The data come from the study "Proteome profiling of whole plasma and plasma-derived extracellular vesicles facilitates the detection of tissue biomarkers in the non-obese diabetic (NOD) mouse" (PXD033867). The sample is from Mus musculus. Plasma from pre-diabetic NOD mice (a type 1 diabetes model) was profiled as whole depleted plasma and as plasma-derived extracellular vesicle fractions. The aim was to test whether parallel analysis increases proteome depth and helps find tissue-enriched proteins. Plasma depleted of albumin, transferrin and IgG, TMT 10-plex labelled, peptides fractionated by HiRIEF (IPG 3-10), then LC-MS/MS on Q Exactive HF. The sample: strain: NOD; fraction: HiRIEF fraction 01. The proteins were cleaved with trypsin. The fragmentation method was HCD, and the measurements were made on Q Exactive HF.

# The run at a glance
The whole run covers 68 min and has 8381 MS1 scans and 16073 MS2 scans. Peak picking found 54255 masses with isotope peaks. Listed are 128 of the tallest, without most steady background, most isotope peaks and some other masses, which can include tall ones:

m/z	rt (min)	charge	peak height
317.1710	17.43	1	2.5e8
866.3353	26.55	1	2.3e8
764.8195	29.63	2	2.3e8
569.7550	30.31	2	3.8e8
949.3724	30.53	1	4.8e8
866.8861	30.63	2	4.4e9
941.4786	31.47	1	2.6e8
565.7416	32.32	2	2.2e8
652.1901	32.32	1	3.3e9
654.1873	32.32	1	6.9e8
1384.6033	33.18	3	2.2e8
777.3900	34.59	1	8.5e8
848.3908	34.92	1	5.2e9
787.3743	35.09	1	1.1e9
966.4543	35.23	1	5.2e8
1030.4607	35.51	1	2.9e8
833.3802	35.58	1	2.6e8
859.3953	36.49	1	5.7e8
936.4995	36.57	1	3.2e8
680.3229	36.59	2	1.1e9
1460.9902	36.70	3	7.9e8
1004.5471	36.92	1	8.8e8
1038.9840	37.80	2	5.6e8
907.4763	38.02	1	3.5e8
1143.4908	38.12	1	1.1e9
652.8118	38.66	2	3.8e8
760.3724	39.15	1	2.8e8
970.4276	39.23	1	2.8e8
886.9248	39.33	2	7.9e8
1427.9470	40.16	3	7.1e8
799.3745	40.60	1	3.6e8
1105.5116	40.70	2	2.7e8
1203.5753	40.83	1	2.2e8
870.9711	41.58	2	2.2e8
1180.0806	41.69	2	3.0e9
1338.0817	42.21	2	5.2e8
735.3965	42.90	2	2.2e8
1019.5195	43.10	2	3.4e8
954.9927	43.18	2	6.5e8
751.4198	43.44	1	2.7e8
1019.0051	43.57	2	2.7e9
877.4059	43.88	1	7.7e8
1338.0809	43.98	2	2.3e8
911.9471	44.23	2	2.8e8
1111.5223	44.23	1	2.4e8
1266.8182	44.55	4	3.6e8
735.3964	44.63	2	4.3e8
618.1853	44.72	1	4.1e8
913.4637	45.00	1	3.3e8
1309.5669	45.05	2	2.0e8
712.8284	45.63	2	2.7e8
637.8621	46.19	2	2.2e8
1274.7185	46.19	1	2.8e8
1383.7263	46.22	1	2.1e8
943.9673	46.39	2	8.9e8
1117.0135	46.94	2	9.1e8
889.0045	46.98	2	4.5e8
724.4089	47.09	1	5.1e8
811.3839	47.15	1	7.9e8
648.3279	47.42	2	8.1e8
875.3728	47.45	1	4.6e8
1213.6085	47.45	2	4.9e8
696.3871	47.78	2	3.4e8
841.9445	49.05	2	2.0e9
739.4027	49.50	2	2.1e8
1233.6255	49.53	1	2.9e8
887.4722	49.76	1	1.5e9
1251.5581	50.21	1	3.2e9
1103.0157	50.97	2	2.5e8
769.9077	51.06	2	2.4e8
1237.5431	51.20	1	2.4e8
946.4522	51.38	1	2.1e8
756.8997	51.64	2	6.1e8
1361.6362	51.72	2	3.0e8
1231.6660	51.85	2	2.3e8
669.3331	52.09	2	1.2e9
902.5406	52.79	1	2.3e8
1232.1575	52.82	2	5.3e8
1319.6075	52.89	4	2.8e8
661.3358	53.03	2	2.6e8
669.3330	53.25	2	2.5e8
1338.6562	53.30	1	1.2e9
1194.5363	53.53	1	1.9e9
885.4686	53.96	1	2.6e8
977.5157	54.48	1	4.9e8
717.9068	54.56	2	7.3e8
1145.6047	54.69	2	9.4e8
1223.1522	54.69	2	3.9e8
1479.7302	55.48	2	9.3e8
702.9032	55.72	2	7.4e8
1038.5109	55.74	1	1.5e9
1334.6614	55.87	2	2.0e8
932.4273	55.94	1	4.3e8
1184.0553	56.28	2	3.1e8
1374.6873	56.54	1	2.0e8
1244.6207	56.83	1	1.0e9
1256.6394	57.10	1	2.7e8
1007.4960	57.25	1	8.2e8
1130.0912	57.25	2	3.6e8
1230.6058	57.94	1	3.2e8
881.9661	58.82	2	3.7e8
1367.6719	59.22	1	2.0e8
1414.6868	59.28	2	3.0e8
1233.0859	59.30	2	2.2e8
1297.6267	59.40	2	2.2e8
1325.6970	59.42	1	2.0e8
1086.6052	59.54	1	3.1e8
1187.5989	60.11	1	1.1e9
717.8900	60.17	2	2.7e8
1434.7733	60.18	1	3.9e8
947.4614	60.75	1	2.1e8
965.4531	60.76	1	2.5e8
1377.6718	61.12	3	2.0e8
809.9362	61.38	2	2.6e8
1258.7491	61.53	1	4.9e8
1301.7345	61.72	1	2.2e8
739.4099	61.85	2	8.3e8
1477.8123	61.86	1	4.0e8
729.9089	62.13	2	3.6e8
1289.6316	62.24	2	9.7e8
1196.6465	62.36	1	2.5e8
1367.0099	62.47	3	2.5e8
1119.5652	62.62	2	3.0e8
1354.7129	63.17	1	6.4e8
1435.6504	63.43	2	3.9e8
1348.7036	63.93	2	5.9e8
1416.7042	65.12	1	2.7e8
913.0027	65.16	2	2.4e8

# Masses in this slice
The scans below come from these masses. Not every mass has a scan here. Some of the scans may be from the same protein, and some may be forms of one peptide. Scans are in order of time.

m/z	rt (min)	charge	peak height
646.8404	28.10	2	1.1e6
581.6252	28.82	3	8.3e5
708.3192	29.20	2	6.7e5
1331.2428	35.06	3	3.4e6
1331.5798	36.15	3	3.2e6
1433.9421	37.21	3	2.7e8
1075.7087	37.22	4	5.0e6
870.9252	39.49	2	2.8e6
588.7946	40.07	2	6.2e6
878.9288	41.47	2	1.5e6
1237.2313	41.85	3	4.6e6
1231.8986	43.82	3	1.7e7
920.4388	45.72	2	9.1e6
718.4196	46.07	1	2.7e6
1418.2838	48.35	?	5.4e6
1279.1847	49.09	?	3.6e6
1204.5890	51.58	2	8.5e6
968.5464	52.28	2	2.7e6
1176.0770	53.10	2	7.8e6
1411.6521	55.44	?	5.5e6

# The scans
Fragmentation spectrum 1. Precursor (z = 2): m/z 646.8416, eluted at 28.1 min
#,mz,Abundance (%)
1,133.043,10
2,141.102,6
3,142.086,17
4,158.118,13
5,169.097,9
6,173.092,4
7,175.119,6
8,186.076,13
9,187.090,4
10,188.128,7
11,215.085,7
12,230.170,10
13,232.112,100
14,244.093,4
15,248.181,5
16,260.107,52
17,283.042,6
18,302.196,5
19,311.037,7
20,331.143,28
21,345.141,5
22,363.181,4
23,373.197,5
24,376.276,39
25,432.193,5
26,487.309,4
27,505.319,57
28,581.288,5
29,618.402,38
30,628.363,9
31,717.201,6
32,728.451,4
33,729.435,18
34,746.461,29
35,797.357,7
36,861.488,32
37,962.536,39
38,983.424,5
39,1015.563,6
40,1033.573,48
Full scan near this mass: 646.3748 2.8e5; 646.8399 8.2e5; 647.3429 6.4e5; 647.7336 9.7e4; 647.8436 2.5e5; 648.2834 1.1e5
Peak identities: 376.276 = y1 +K(tmt); 505.319 = y2 +E; 618.402 = y3 +L; 746.461 = y4 +Q; 861.488 = y5 +D; 962.536 = y6 +T; 1033.573 = y7 +A; 260.107 = b2 +C(cam)V; 331.143 = b3 +A; 432.193 = b4 +T; 487.309 = y2-H2O; 728.451 = y4-H2O; 729.435 = y4-NH3; 1015.563 = y7-H2O; 133.043 = a1; 232.112 = a2; 173.092 = int. AT; 244.093 = int. DQ; 345.141 = int. TDQ; 230.170 = intact tag
Match: C(cam)VATDQLEK(tmt)
Reliability: 99%
Other possibilities: none found
From: Complement factor H (Cfh, P06909)

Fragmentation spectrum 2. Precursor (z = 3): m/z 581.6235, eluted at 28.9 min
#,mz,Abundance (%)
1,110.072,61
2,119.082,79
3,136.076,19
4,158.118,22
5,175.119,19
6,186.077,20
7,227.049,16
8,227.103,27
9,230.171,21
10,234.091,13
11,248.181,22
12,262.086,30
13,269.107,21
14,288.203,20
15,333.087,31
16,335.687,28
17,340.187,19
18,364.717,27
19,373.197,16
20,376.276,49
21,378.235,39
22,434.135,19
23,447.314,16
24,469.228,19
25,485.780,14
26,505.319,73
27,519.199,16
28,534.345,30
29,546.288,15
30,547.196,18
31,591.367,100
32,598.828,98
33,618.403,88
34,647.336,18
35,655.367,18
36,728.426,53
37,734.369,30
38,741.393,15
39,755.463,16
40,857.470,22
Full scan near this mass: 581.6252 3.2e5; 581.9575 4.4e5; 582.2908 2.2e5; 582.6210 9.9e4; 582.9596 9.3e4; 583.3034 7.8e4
Peak identities: 376.276 = y1 +K(tmt); 447.314 = y2 +A; 534.345 = y3 +S; 591.367 = y4 +G; 728.426 = y5 +H; 364.717 = y5^2+; 857.470 = y6 +E; 485.780 = y7^2+ +L; 598.828 = y9^2+ +PE; 655.367 = y10^2+ +I; 741.393 = y12^2+ +GD; 262.086 = b2 +TC(cam); 434.135 = b4 +GD; 234.091 = a2; 227.103 = int. PE; 333.087 = int. C(cam)GD; 340.187 = int. IPE; 469.228 = int. PELE; 110.072 = Imm-H; 230.171 = intact tag
Match: TC(cam)GDIPELEHGSAK(tmt)
Reliability: 99%
Other possibilities: none found
From: Complement factor H (Cfh, P06909)

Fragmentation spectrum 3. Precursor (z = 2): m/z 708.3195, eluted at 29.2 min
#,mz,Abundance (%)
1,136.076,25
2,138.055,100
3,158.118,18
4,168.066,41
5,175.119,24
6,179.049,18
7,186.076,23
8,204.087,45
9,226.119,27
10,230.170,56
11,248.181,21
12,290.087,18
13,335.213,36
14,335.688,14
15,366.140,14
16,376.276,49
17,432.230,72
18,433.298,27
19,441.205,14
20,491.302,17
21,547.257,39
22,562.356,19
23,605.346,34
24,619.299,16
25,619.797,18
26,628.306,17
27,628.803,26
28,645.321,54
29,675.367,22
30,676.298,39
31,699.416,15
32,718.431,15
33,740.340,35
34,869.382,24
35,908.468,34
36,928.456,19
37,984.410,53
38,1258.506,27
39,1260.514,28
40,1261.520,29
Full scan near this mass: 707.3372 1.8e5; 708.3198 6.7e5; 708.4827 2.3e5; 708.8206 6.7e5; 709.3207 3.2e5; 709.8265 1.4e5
Peak identities: 179.049 = y1 +C(cam); 740.340 = y5; 869.382 = y6 +E; 984.410 = y7 +D; 432.230 = b2 +(tmt)-SD; 547.257 = b3 +D; 676.298 = b4 +E; 619.299 = b8^2+; 928.456 = b6-NH3; 136.076 = Imm-Y; 230.170 = intact tag; 619.797 = b8^2+ iso1
Match: (tmt)-SDDEIRYEC(cam)
Reliability: 98%
Other possibilities: none found
From: Complement factor H (Cfh, P06909)

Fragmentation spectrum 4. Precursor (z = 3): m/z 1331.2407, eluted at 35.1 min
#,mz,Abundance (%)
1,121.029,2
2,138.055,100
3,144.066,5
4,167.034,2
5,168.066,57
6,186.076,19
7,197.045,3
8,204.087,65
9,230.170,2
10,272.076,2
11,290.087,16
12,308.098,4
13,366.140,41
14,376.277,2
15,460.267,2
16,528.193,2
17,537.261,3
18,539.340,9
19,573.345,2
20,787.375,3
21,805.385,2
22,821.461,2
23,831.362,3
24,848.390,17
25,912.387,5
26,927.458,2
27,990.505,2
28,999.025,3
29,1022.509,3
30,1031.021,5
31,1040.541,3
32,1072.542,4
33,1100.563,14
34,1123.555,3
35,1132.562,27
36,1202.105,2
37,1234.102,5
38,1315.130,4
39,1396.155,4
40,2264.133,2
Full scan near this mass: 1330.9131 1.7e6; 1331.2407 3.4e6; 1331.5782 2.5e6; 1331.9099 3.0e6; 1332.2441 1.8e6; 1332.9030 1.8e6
Peak identities: 376.277 = y1 +K(tmt); 539.340 = y2 +Y; 573.345 = b3 +(tmt)-LTE; 821.461 = b5 +FT; 138.055 = ox HexNAc fragment; 144.066 = ox HexNAc fragment; 168.066 = ox HexNAc-2H2O; 186.076 = ox HexNAc-H2O; 204.087 = ox HexNAc; 290.087 = ox NeuGc-H2O; 308.098 = ox NeuGc; 366.140 = ox HexHexNAc; 528.193 = ox Hex2HexNAc; 1031.021 = Y0^2+; 1132.562 = Y1^2+; 1234.102 = Y2^2+; 1315.130 = Y3^2+; 1396.155 = Y4^2+; 2264.133 = Y1; 230.170 = intact tag
Match: (tmt)-LTEFTHN(HexNAc4Hex5NeuGc1)STM(ox)DYK(tmt) selected as M+1
Reliability: 90%
Other possibilities: none found
From: Complement factor H (Cfh, P06909)

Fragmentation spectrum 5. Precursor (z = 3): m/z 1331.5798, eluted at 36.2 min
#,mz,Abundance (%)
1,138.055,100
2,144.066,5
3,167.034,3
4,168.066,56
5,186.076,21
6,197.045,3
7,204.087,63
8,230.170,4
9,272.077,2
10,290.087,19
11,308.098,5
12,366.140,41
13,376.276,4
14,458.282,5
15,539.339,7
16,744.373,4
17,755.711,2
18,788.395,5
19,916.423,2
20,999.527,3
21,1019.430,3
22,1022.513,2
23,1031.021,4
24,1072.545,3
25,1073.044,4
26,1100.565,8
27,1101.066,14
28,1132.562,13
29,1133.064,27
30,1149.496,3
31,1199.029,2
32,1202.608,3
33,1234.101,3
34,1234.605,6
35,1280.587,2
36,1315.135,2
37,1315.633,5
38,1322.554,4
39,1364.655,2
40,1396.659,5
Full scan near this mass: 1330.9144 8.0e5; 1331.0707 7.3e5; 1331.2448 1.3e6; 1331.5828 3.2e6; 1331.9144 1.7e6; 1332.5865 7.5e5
Peak identities: 376.276 = y1 +K(tmt); 539.339 = y2 +Y; 1072.545 = b7; 138.055 = ox HexNAc fragment; 144.066 = ox HexNAc fragment; 168.066 = ox HexNAc-2H2O; 186.076 = ox HexNAc-H2O; 204.087 = ox HexNAc; 290.087 = ox NeuGc-H2O; 308.098 = ox NeuGc; 366.140 = ox HexHexNAc; 1031.021 = Y0^2+; 1132.562 = Y1^2+; 1234.101 = Y2^2+; 1315.135 = Y3^2+; 230.170 = intact tag; 1133.064 = Y1^2+ iso1; 1234.605 = Y2^2+ iso1; 1315.633 = Y3^2+ iso1
Match: (tmt)-LTEFTHN(HexNAc4Hex5NeuGc1)STM(ox)DYK(tmt) selected as M+2
Reliability: 90%
Other possibilities: none found
From: Complement factor H (Cfh, P06909)

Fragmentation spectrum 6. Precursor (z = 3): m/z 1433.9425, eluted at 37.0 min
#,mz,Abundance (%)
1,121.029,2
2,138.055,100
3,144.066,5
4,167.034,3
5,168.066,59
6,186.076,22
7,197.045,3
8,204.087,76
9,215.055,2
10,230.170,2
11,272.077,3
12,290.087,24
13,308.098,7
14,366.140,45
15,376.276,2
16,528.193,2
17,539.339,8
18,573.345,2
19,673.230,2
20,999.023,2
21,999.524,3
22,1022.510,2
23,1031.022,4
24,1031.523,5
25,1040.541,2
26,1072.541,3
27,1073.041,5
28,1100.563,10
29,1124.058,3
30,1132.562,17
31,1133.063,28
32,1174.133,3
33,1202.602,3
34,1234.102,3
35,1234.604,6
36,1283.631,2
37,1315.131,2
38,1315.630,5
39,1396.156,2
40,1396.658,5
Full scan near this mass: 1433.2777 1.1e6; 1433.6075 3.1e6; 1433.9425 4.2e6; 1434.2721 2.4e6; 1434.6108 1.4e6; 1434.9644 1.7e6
Peak identities: 376.276 = y1 +K(tmt); 539.339 = y2 +Y; 573.345 = b3 +(tmt)-LTE; 1072.541 = b7; 138.055 = ox HexNAc fragment; 144.066 = ox HexNAc fragment; 168.066 = ox HexNAc-2H2O; 186.076 = ox HexNAc-H2O; 204.087 = ox HexNAc; 290.087 = ox NeuGc-H2O; 308.098 = ox NeuGc; 366.140 = ox HexHexNAc; 528.193 = ox Hex2HexNAc; 1031.022 = Y0^2+; 1132.562 = Y1^2+; 1234.102 = Y2^2+; 1315.131 = Y3^2+; 1396.156 = Y4^2+; 230.170 = intact tag; 1031.523 = Y0^2+ iso1; 1133.063 = Y1^2+ iso1; 1234.604 = Y2^2+ iso1; 1315.630 = Y3^2+ iso1; 1396.658 = Y4^2+ iso1
Match: (tmt)-LTEFTHN(HexNAc4Hex5NeuGc2)STM(ox)DYK(tmt) selected as M+2
Reliability: 90%
Other possibilities: none found
From: Complement factor H (Cfh, P06909)

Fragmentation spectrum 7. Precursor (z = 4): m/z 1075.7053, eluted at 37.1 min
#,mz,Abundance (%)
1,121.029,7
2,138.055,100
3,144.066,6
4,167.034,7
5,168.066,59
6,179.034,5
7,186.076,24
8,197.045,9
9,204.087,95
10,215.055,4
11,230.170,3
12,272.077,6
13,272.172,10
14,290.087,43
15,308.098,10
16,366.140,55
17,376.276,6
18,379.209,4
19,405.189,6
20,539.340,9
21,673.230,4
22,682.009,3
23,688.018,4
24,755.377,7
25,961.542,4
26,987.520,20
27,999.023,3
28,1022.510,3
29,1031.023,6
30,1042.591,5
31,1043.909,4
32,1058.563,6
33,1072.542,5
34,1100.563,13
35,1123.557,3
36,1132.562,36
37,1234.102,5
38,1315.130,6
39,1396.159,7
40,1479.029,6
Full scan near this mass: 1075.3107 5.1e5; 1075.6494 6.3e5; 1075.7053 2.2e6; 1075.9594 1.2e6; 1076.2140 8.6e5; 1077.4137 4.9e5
Peak identities: 376.276 = y1 +K(tmt); 539.340 = y2 +Y; 405.189 = y11^4+; 1072.542 = b7; 138.055 = ox HexNAc fragment; 144.066 = ox HexNAc fragment; 168.066 = ox HexNAc-2H2O; 186.076 = ox HexNAc-H2O; 204.087 = ox HexNAc; 290.087 = ox NeuGc-H2O; 308.098 = ox NeuGc; 366.140 = ox HexHexNAc; 755.377 = Y1^3+; 1031.023 = Y0^2+; 1132.562 = Y1^2+; 1234.102 = Y2^2+; 1315.130 = Y3^2+; 1396.159 = Y4^2+; 230.170 = intact tag
Match: (tmt)-LTEFTHN(HexNAc4Hex5NeuGc2)STM(ox)DYK(tmt) selected as M+2
Reliability: 90%
Other possibilities: none found
From: Complement factor H (Cfh, P06909)

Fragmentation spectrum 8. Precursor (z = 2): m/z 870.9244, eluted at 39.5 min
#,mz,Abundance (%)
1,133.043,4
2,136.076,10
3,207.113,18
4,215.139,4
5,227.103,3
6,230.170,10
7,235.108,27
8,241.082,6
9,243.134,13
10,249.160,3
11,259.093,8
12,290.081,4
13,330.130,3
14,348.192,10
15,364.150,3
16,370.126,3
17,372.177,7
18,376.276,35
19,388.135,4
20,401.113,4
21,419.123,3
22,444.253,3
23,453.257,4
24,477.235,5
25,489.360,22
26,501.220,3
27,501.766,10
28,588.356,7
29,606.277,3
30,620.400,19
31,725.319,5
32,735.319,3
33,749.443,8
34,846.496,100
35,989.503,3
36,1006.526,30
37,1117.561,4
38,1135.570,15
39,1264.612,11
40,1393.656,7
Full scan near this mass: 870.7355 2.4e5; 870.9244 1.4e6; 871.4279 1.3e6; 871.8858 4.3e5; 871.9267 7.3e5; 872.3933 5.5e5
Peak identities: 376.276 = y1 +K(tmt); 489.360 = y2 +L; 620.400 = y3 +M; 749.443 = y4 +E; 846.496 = y5 +P; 1006.526 = y6 +C(cam); 1135.570 = y7 +E; 1264.612 = y8 +E; 1393.656 = y9 +E; 235.108 = b2 +AY; 348.192 = b3 +L; 477.235 = b4 +E; 606.277 = b5 +E; 735.319 = b6 +E; 989.503 = y6-NH3; 1117.561 = y7-H2O; 207.113 = a2; 215.139 = int. LE-CO; 227.103 = int. PE; 241.082 = int. EE-H2O; 243.134 = int. LE; 259.093 = int. EE; 290.081 = int. EC(cam); 370.126 = int. EEE-H2O; 372.177 = int. LEE; 388.135 = int. EEE; 401.113 = int. EEC(cam)-H2O; 419.123 = int. EEC(cam); 501.220 = int. LEEE; 133.043 = Imm-C(cam); 136.076 = Imm-Y; 230.170 = intact tag
Match: AYLEEEC(cam)PEMLK(tmt)
Reliability: 99%
Other possibilities: none found
From: Zinc-alpha-2-glycoprotein (Azgp1, Q64726)

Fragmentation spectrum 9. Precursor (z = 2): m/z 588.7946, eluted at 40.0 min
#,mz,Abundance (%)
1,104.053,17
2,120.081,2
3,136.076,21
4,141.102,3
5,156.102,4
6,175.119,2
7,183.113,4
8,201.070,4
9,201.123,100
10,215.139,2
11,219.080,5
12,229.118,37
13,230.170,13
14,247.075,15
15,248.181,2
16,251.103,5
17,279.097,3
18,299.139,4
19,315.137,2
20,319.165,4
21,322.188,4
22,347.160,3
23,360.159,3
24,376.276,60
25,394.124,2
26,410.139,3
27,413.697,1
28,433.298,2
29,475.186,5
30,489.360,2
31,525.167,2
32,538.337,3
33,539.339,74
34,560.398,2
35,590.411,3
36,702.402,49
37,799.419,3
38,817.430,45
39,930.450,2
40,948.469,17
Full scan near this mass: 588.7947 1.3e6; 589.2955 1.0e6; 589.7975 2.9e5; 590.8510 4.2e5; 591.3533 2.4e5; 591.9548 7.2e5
Peak identities: 376.276 = y1 +K(tmt); 539.339 = y2 +Y; 702.402 = y3 +Y; 817.430 = y4 +D; 948.469 = y5 +M; 229.118 = b2 +DI; 360.159 = b3 +M; 475.186 = b4 +D; 799.419 = y4-H2O; 201.123 = a2; 219.080 = int. MD-CO; 247.075 = int. MD; 251.103 = int. DY-CO; 279.097 = int. DY; 410.139 = int. MDY; 104.053 = Imm-M; 136.076 = Imm-Y; 230.170 = intact tag
Match: DIMDYYK(tmt)
Reliability: 98%
Other possibilities: none found
From: Zinc-alpha-2-glycoprotein (Azgp1, Q64726)

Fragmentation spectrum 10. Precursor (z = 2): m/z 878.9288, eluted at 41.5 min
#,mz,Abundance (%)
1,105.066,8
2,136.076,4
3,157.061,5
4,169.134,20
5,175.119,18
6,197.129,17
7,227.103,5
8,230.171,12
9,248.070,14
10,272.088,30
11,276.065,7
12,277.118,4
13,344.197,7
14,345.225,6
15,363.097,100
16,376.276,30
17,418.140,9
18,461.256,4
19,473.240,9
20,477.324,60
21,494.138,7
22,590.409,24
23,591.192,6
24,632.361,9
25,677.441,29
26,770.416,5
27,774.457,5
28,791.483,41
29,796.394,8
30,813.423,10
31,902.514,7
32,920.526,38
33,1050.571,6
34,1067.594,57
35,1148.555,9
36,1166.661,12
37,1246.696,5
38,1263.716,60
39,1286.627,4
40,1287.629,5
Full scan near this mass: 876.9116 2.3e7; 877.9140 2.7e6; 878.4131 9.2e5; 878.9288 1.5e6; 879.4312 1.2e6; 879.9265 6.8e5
Peak identities: 376.276 = y1 +K(tmt); 477.324 = y2 +T; 590.409 = y3 +I; 677.441 = y4 +S; 791.483 = y5 +N; 920.526 = y6 +E; 1067.594 = y7 +F; 1166.661 = y8 +V; 1263.716 = y9 +P; 632.361 = y9^2+; 248.070 = b2 +SC(cam); 363.097 = b3 +D; 494.138 = b4 +M; 591.192 = b5 +P; 774.457 = y5-NH3; 902.514 = y6-H2O; 1050.571 = y7-NH3; 1246.696 = y9-NH3; 169.134 = int. PV-CO; 197.129 = int. PV; 276.065 = int. C(cam)D; 277.118 = int. FE; 344.197 = int. PVF; 473.240 = int. PVFE; 230.171 = intact tag
Match: SC(cam)DMPVFENSITK(tmt)
Reliability: 99%
Other possibilities: none found
From: Complement factor H (Cfh, P06909)

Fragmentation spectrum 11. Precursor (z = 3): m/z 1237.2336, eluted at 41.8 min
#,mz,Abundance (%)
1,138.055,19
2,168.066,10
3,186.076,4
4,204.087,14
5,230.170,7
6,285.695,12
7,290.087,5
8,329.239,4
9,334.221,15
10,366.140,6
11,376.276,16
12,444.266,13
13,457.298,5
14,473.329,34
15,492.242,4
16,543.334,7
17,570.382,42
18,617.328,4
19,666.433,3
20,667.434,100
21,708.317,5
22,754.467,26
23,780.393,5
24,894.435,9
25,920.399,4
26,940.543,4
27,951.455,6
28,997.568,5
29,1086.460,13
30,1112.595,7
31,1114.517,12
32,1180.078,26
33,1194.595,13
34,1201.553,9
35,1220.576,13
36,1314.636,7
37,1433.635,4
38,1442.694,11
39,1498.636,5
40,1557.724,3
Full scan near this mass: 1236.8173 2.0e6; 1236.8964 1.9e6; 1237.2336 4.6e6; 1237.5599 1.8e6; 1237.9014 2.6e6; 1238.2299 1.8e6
Peak identities: 376.276 = y1 +K(tmt); 473.329 = y2 +P; 570.382 = y3 +P; 285.695 = y3^2+; 667.434 = y4 +P; 334.221 = y4^2+; 754.467 = y5 +S; 940.543 = y6 +W; 997.568 = y7 +G; 1112.595 = y8 +N(deam); 329.239 = b1 +(tmt)-V; 457.298 = b2 +Q; 617.328 = b3 +C(cam); 780.393 = b4 +Y; 894.435 = b5 +N; 951.455 = b6 +G; 1114.517 = b7 +Y; 1201.553 = b8 +S; 1314.636 = b9 +L; 1442.694 = b10 +Q; 230.170 = intact tag
Match: (tmt)-VQC(cam)YNGYSLQNGQDTM(ox)TC(cam)TEN(deam)GWSPPPK(tmt) selected as M+2
Reliability: 75%
Other possibilities: (tmt)-VQC(cam)YNGYSLQN(deam)GQDTM(ox)TC(cam)TENGWSPPPK(tmt) selected as M+2 (confidence 15%)
From: Complement factor H (Cfh, P06909)

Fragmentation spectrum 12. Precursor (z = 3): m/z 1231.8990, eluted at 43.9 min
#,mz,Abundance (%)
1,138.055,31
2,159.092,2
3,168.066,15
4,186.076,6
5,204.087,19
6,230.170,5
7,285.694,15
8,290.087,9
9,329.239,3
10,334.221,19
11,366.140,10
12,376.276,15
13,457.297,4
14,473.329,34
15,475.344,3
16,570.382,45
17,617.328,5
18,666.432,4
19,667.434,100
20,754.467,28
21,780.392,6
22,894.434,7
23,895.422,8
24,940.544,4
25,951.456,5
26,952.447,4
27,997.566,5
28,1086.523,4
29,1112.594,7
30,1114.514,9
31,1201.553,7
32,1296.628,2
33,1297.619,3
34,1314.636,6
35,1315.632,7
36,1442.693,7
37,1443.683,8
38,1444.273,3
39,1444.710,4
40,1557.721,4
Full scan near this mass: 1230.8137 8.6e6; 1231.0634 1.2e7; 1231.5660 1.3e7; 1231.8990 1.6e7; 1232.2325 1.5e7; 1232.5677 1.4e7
Peak identities: 376.276 = y1 +K(tmt); 473.329 = y2 +P; 570.382 = y3 +P; 285.694 = y3^2+; 667.434 = y4 +P; 334.221 = y4^2+; 754.467 = y5 +S; 940.544 = y6 +W; 997.566 = y7 +G; 1112.594 = y8 +N(deam); 329.239 = b1 +(tmt)-V; 457.297 = b2 +Q; 617.328 = b3 +C(cam); 780.392 = b4 +Y; 894.434 = b5 +N; 951.456 = b6 +G; 1114.514 = b7 +Y; 1201.553 = b8 +S; 1314.636 = b9 +L; 1442.693 = b10 +Q; 1296.628 = b9-H2O; 1297.619 = b9-NH3; 1086.523 = a7; 159.092 = Imm-W; 230.170 = intact tag; 1315.632 = b9 iso1
Match: (tmt)-VQC(cam)YNGYSLQNGQDTMTC(cam)TEN(deam)GWSPPPK(tmt) selected as M+2
Reliability: 75%
Other possibilities: (tmt)-VQC(cam)YNGYSLQN(deam)GQDTMTC(cam)TENGWSPPPK(tmt) selected as M+2 (confidence 15%)
From: Complement factor H (Cfh, P06909)

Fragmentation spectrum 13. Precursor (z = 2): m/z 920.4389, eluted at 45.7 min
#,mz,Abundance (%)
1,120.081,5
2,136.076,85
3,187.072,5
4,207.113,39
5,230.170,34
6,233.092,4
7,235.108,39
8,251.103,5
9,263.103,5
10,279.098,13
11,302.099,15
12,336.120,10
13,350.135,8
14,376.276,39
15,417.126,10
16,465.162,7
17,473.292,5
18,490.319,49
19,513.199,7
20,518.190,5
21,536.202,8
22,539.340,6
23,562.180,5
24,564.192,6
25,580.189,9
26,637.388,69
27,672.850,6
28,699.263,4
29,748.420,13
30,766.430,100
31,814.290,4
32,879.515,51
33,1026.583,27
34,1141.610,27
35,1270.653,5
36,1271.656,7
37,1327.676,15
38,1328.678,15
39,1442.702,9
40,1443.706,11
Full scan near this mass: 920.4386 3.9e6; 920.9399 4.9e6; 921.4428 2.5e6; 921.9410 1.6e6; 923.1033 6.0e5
Peak identities: 376.276 = y1 +K(tmt); 490.319 = y2 +N; 637.388 = y3 +F; 766.430 = y4 +E; 879.515 = y5 +I; 1026.583 = y6 +F; 1141.610 = y7 +D; 1270.653 = y8 +E; 1327.676 = y9 +G; 1442.702 = y10 +D; 235.108 = b2 +YA; 513.199 = b4 +YD; 699.263 = b6 +GE; 814.290 = b7 +D; 473.292 = y2-NH3; 748.420 = y4-H2O; 207.113 = a2; 187.072 = int. GE; 251.103 = int. YD-CO; 263.103 = int. DF; 279.098 = int. YD; 302.099 = int. DGE; 336.120 = int. YDG; 350.135 = int. AYD; 417.126 = int. DGED; 465.162 = int. YDGE; 120.081 = Imm-F; 136.076 = Imm-Y; 230.170 = intact tag; 1271.656 = y8 iso1; 1328.678 = y9 iso1; 1443.706 = y10 iso1
Match: YAYDGEDFIEFNK(tmt)
Reliability: 99%
Other possibilities: none found
From: Zinc-alpha-2-glycoprotein (Azgp1, Q64726)

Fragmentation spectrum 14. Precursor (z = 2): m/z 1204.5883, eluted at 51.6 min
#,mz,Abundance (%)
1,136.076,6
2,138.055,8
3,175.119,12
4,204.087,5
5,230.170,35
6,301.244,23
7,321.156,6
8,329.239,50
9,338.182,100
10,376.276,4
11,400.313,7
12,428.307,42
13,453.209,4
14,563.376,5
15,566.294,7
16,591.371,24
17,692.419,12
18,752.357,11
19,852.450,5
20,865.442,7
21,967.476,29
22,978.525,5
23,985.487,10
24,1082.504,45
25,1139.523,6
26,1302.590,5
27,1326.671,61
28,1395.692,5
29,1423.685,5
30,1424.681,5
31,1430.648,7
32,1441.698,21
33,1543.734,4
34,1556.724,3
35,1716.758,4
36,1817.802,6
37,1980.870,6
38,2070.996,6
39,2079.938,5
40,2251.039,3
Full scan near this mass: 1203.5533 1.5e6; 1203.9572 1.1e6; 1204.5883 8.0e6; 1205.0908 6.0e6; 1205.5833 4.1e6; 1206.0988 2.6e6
Peak identities: 175.119 = y1 +R; 338.182 = y2 +Y; 453.209 = y3 +D; 566.294 = y4 +I; 752.357 = y6 +GE; 865.442 = y7 +L; 978.525 = y8 +L; 1326.671 = y11 +GYQ; 1441.698 = y12 +D; 1556.724 = y13 +D; 1716.758 = y14 +C(cam); 1817.802 = y15 +T; 1980.870 = y16 +Y; 2079.938 = y17 +V; 329.239 = b1 +(tmt)-V; 428.307 = b2 +V; 591.371 = b3 +Y; 692.419 = b4 +T; 852.450 = b5 +C(cam); 967.476 = b6 +D; 1082.504 = b7 +D; 1139.523 = b8 +G; 1302.590 = b9 +Y; 1430.648 = b10 +Q; 1543.734 = b11 +L; 2070.996 = b16; 321.156 = y2-NH3; 1423.685 = y12-H2O; 1424.681 = y12-NH3; 301.244 = a1; 400.313 = a2; 563.376 = a3; 136.076 = Imm-Y; 230.170 = intact tag
Match: (tmt)-VVYTC(cam)DDGYQLLGEIDYR
Reliability: 99%
Other possibilities: none found
From: Complement factor H (Cfh, P06909)

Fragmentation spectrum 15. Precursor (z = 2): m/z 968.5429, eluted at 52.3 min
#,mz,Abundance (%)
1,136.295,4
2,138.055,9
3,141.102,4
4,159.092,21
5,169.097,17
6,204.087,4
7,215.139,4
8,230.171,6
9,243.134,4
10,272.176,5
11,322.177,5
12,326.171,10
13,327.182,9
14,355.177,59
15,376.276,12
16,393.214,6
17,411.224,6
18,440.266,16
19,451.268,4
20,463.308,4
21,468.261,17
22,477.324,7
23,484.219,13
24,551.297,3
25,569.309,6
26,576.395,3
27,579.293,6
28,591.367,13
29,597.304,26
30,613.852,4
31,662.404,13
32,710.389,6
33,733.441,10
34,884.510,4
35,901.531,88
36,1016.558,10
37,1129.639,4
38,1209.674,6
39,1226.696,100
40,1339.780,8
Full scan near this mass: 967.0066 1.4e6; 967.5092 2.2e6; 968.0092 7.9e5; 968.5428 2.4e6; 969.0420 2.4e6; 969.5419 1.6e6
Peak identities: 376.276 = y1 +K(tmt); 477.324 = y2 +T; 591.367 = y3 +N; 662.404 = y4 +A; 733.441 = y5 +A; 901.531 = y7 +PA; 1016.558 = y8 +D; 1129.639 = y9 +L; 1226.696 = y10 +P; 613.852 = y10^2+; 1339.780 = y11 +I; 243.134 = b2 +EI; 411.224 = b4 +PA; 597.304 = b5 +W; 710.389 = b6 +I; 884.510 = y7-NH3; 1209.674 = y10-NH3; 322.177 = b3-H2O; 393.214 = b4-H2O; 579.293 = b5-H2O; 215.139 = a2; 569.309 = a5; 141.102 = int. PA-CO; 169.097 = int. PA; 326.171 = int. PLD; 355.177 = int. PAW; 468.261 = int. IPAW; 159.092 = Imm-W; 230.171 = intact tag
Match: EIPAWIPLDPAAANTK(tmt)
Reliability: 99%
Other possibilities: none found
From: Zinc-alpha-2-glycoprotein (Azgp1, Q64726)

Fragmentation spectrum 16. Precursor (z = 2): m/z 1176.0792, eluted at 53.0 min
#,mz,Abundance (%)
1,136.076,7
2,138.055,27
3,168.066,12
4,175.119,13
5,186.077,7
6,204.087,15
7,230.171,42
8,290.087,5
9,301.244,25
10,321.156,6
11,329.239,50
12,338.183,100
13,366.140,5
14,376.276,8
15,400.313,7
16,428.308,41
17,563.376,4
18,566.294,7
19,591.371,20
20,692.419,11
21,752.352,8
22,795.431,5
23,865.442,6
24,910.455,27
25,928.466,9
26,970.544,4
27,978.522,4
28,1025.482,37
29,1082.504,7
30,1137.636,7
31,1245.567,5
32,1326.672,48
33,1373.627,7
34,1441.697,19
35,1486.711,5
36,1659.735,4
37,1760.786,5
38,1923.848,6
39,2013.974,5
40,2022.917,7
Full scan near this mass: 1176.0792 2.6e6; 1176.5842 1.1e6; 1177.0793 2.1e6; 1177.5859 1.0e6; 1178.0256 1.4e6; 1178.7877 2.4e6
Against scan 14, this peptide measures about 57.02 Da lighter. Recurring here: scan 14's y1, y2, y4, y6, y7, y8, y11 and y12. Moved by the same mass: scan 14's b5 to 795.431, b6 to 910.455, b7 to 1025.482, b8 to 1082.504, b9 to 1245.567.
Peak identities: 175.119 = y1 +R; 338.183 = y2 +Y; 566.294 = y4 +ID; 752.352 = y6 +GE; 865.442 = y7 +L; 978.522 = y8 +L; 1326.672 = y11 +GYQ; 1441.697 = y12 +D; 1659.735 = y14 +CD; 1760.786 = y15 +T; 1923.848 = y16 +Y; 2022.917 = y17 +V; 329.239 = b1 +(tmt)-V; 428.308 = b2 +V; 591.371 = b3 +Y; 692.419 = b4 +T; 795.431 = b5 +C; 910.455 = b6 +D; 1025.482 = b7 +D; 1082.504 = b8 +G; 1245.567 = b9 +Y; 1373.627 = b10 +Q; 1486.711 = b11 +L; 2013.974 = b16; 321.156 = y2-NH3; 301.244 = a1; 400.313 = a2; 563.376 = a3; 136.076 = Imm-Y; 230.171 = intact tag
Match: (tmt)-VVYTCDDGYQLLGEIDYR
Reliability: 99%
Other possibilities: none found
From: Complement factor H (Cfh, P06909)

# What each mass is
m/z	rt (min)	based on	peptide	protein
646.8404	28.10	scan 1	C(cam)VATDQLEK(tmt)	Cfh
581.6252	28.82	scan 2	TC(cam)GDIPELEHGSAK(tmt)	Cfh
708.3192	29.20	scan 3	(tmt)-SDDEIRYEC(cam)	Cfh
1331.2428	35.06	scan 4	(tmt)-LTEFTHN(HexNAc4Hex5NeuGc1)STM(ox)DYK(tmt) selected as M+1	Cfh
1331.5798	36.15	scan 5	(tmt)-LTEFTHN(HexNAc4Hex5NeuGc1)STM(ox)DYK(tmt) selected as M+2	Cfh
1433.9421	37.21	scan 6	(tmt)-LTEFTHN(HexNAc4Hex5NeuGc2)STM(ox)DYK(tmt) selected as M+2	Cfh
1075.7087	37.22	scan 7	(tmt)-LTEFTHN(HexNAc4Hex5NeuGc2)STM(ox)DYK(tmt) selected as M+2	Cfh
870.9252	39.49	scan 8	AYLEEEC(cam)PEMLK(tmt)	Azgp1
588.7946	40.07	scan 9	DIMDYYK(tmt)	Azgp1
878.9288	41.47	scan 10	SC(cam)DMPVFENSITK(tmt)	Cfh
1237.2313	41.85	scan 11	(tmt)-VQC(cam)YNGYSLQNGQDTM(ox)TC(cam)TEN(deam)GWSPPPK(tmt) selected as M+2 (uncertain)	Cfh
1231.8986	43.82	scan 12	(tmt)-VQC(cam)YNGYSLQNGQDTMTC(cam)TEN(deam)GWSPPPK(tmt) selected as M+2 (uncertain)	Cfh
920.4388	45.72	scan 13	YAYDGEDFIEFNK(tmt)	Azgp1
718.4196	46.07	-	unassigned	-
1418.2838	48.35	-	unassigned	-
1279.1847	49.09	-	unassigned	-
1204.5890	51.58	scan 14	(tmt)-VVYTC(cam)DDGYQLLGEIDYR	Cfh
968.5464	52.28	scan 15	EIPAWIPLDPAAANTK(tmt)	Azgp1
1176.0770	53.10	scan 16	(tmt)-VVYTCDDGYQLLGEIDYR	Cfh
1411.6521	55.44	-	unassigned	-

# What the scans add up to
- Scans 1, 2, 3, 4, 5, 6, 7, 10, 11, 12, 14 and 16: 7 peptides of Complement factor H (Cfh, P06909). These scans cover residues 110-127, 286-294, 414-441, 508-520, 689-702, 743-751 and 767-779 of its 1234 residues.
- Scans 8, 9, 13 and 15: 4 peptides of Zinc-alpha-2-glycoprotein (Azgp1, Q64726). These scans cover residues 98-104, 132-160 and 175-186 of its 307 residues.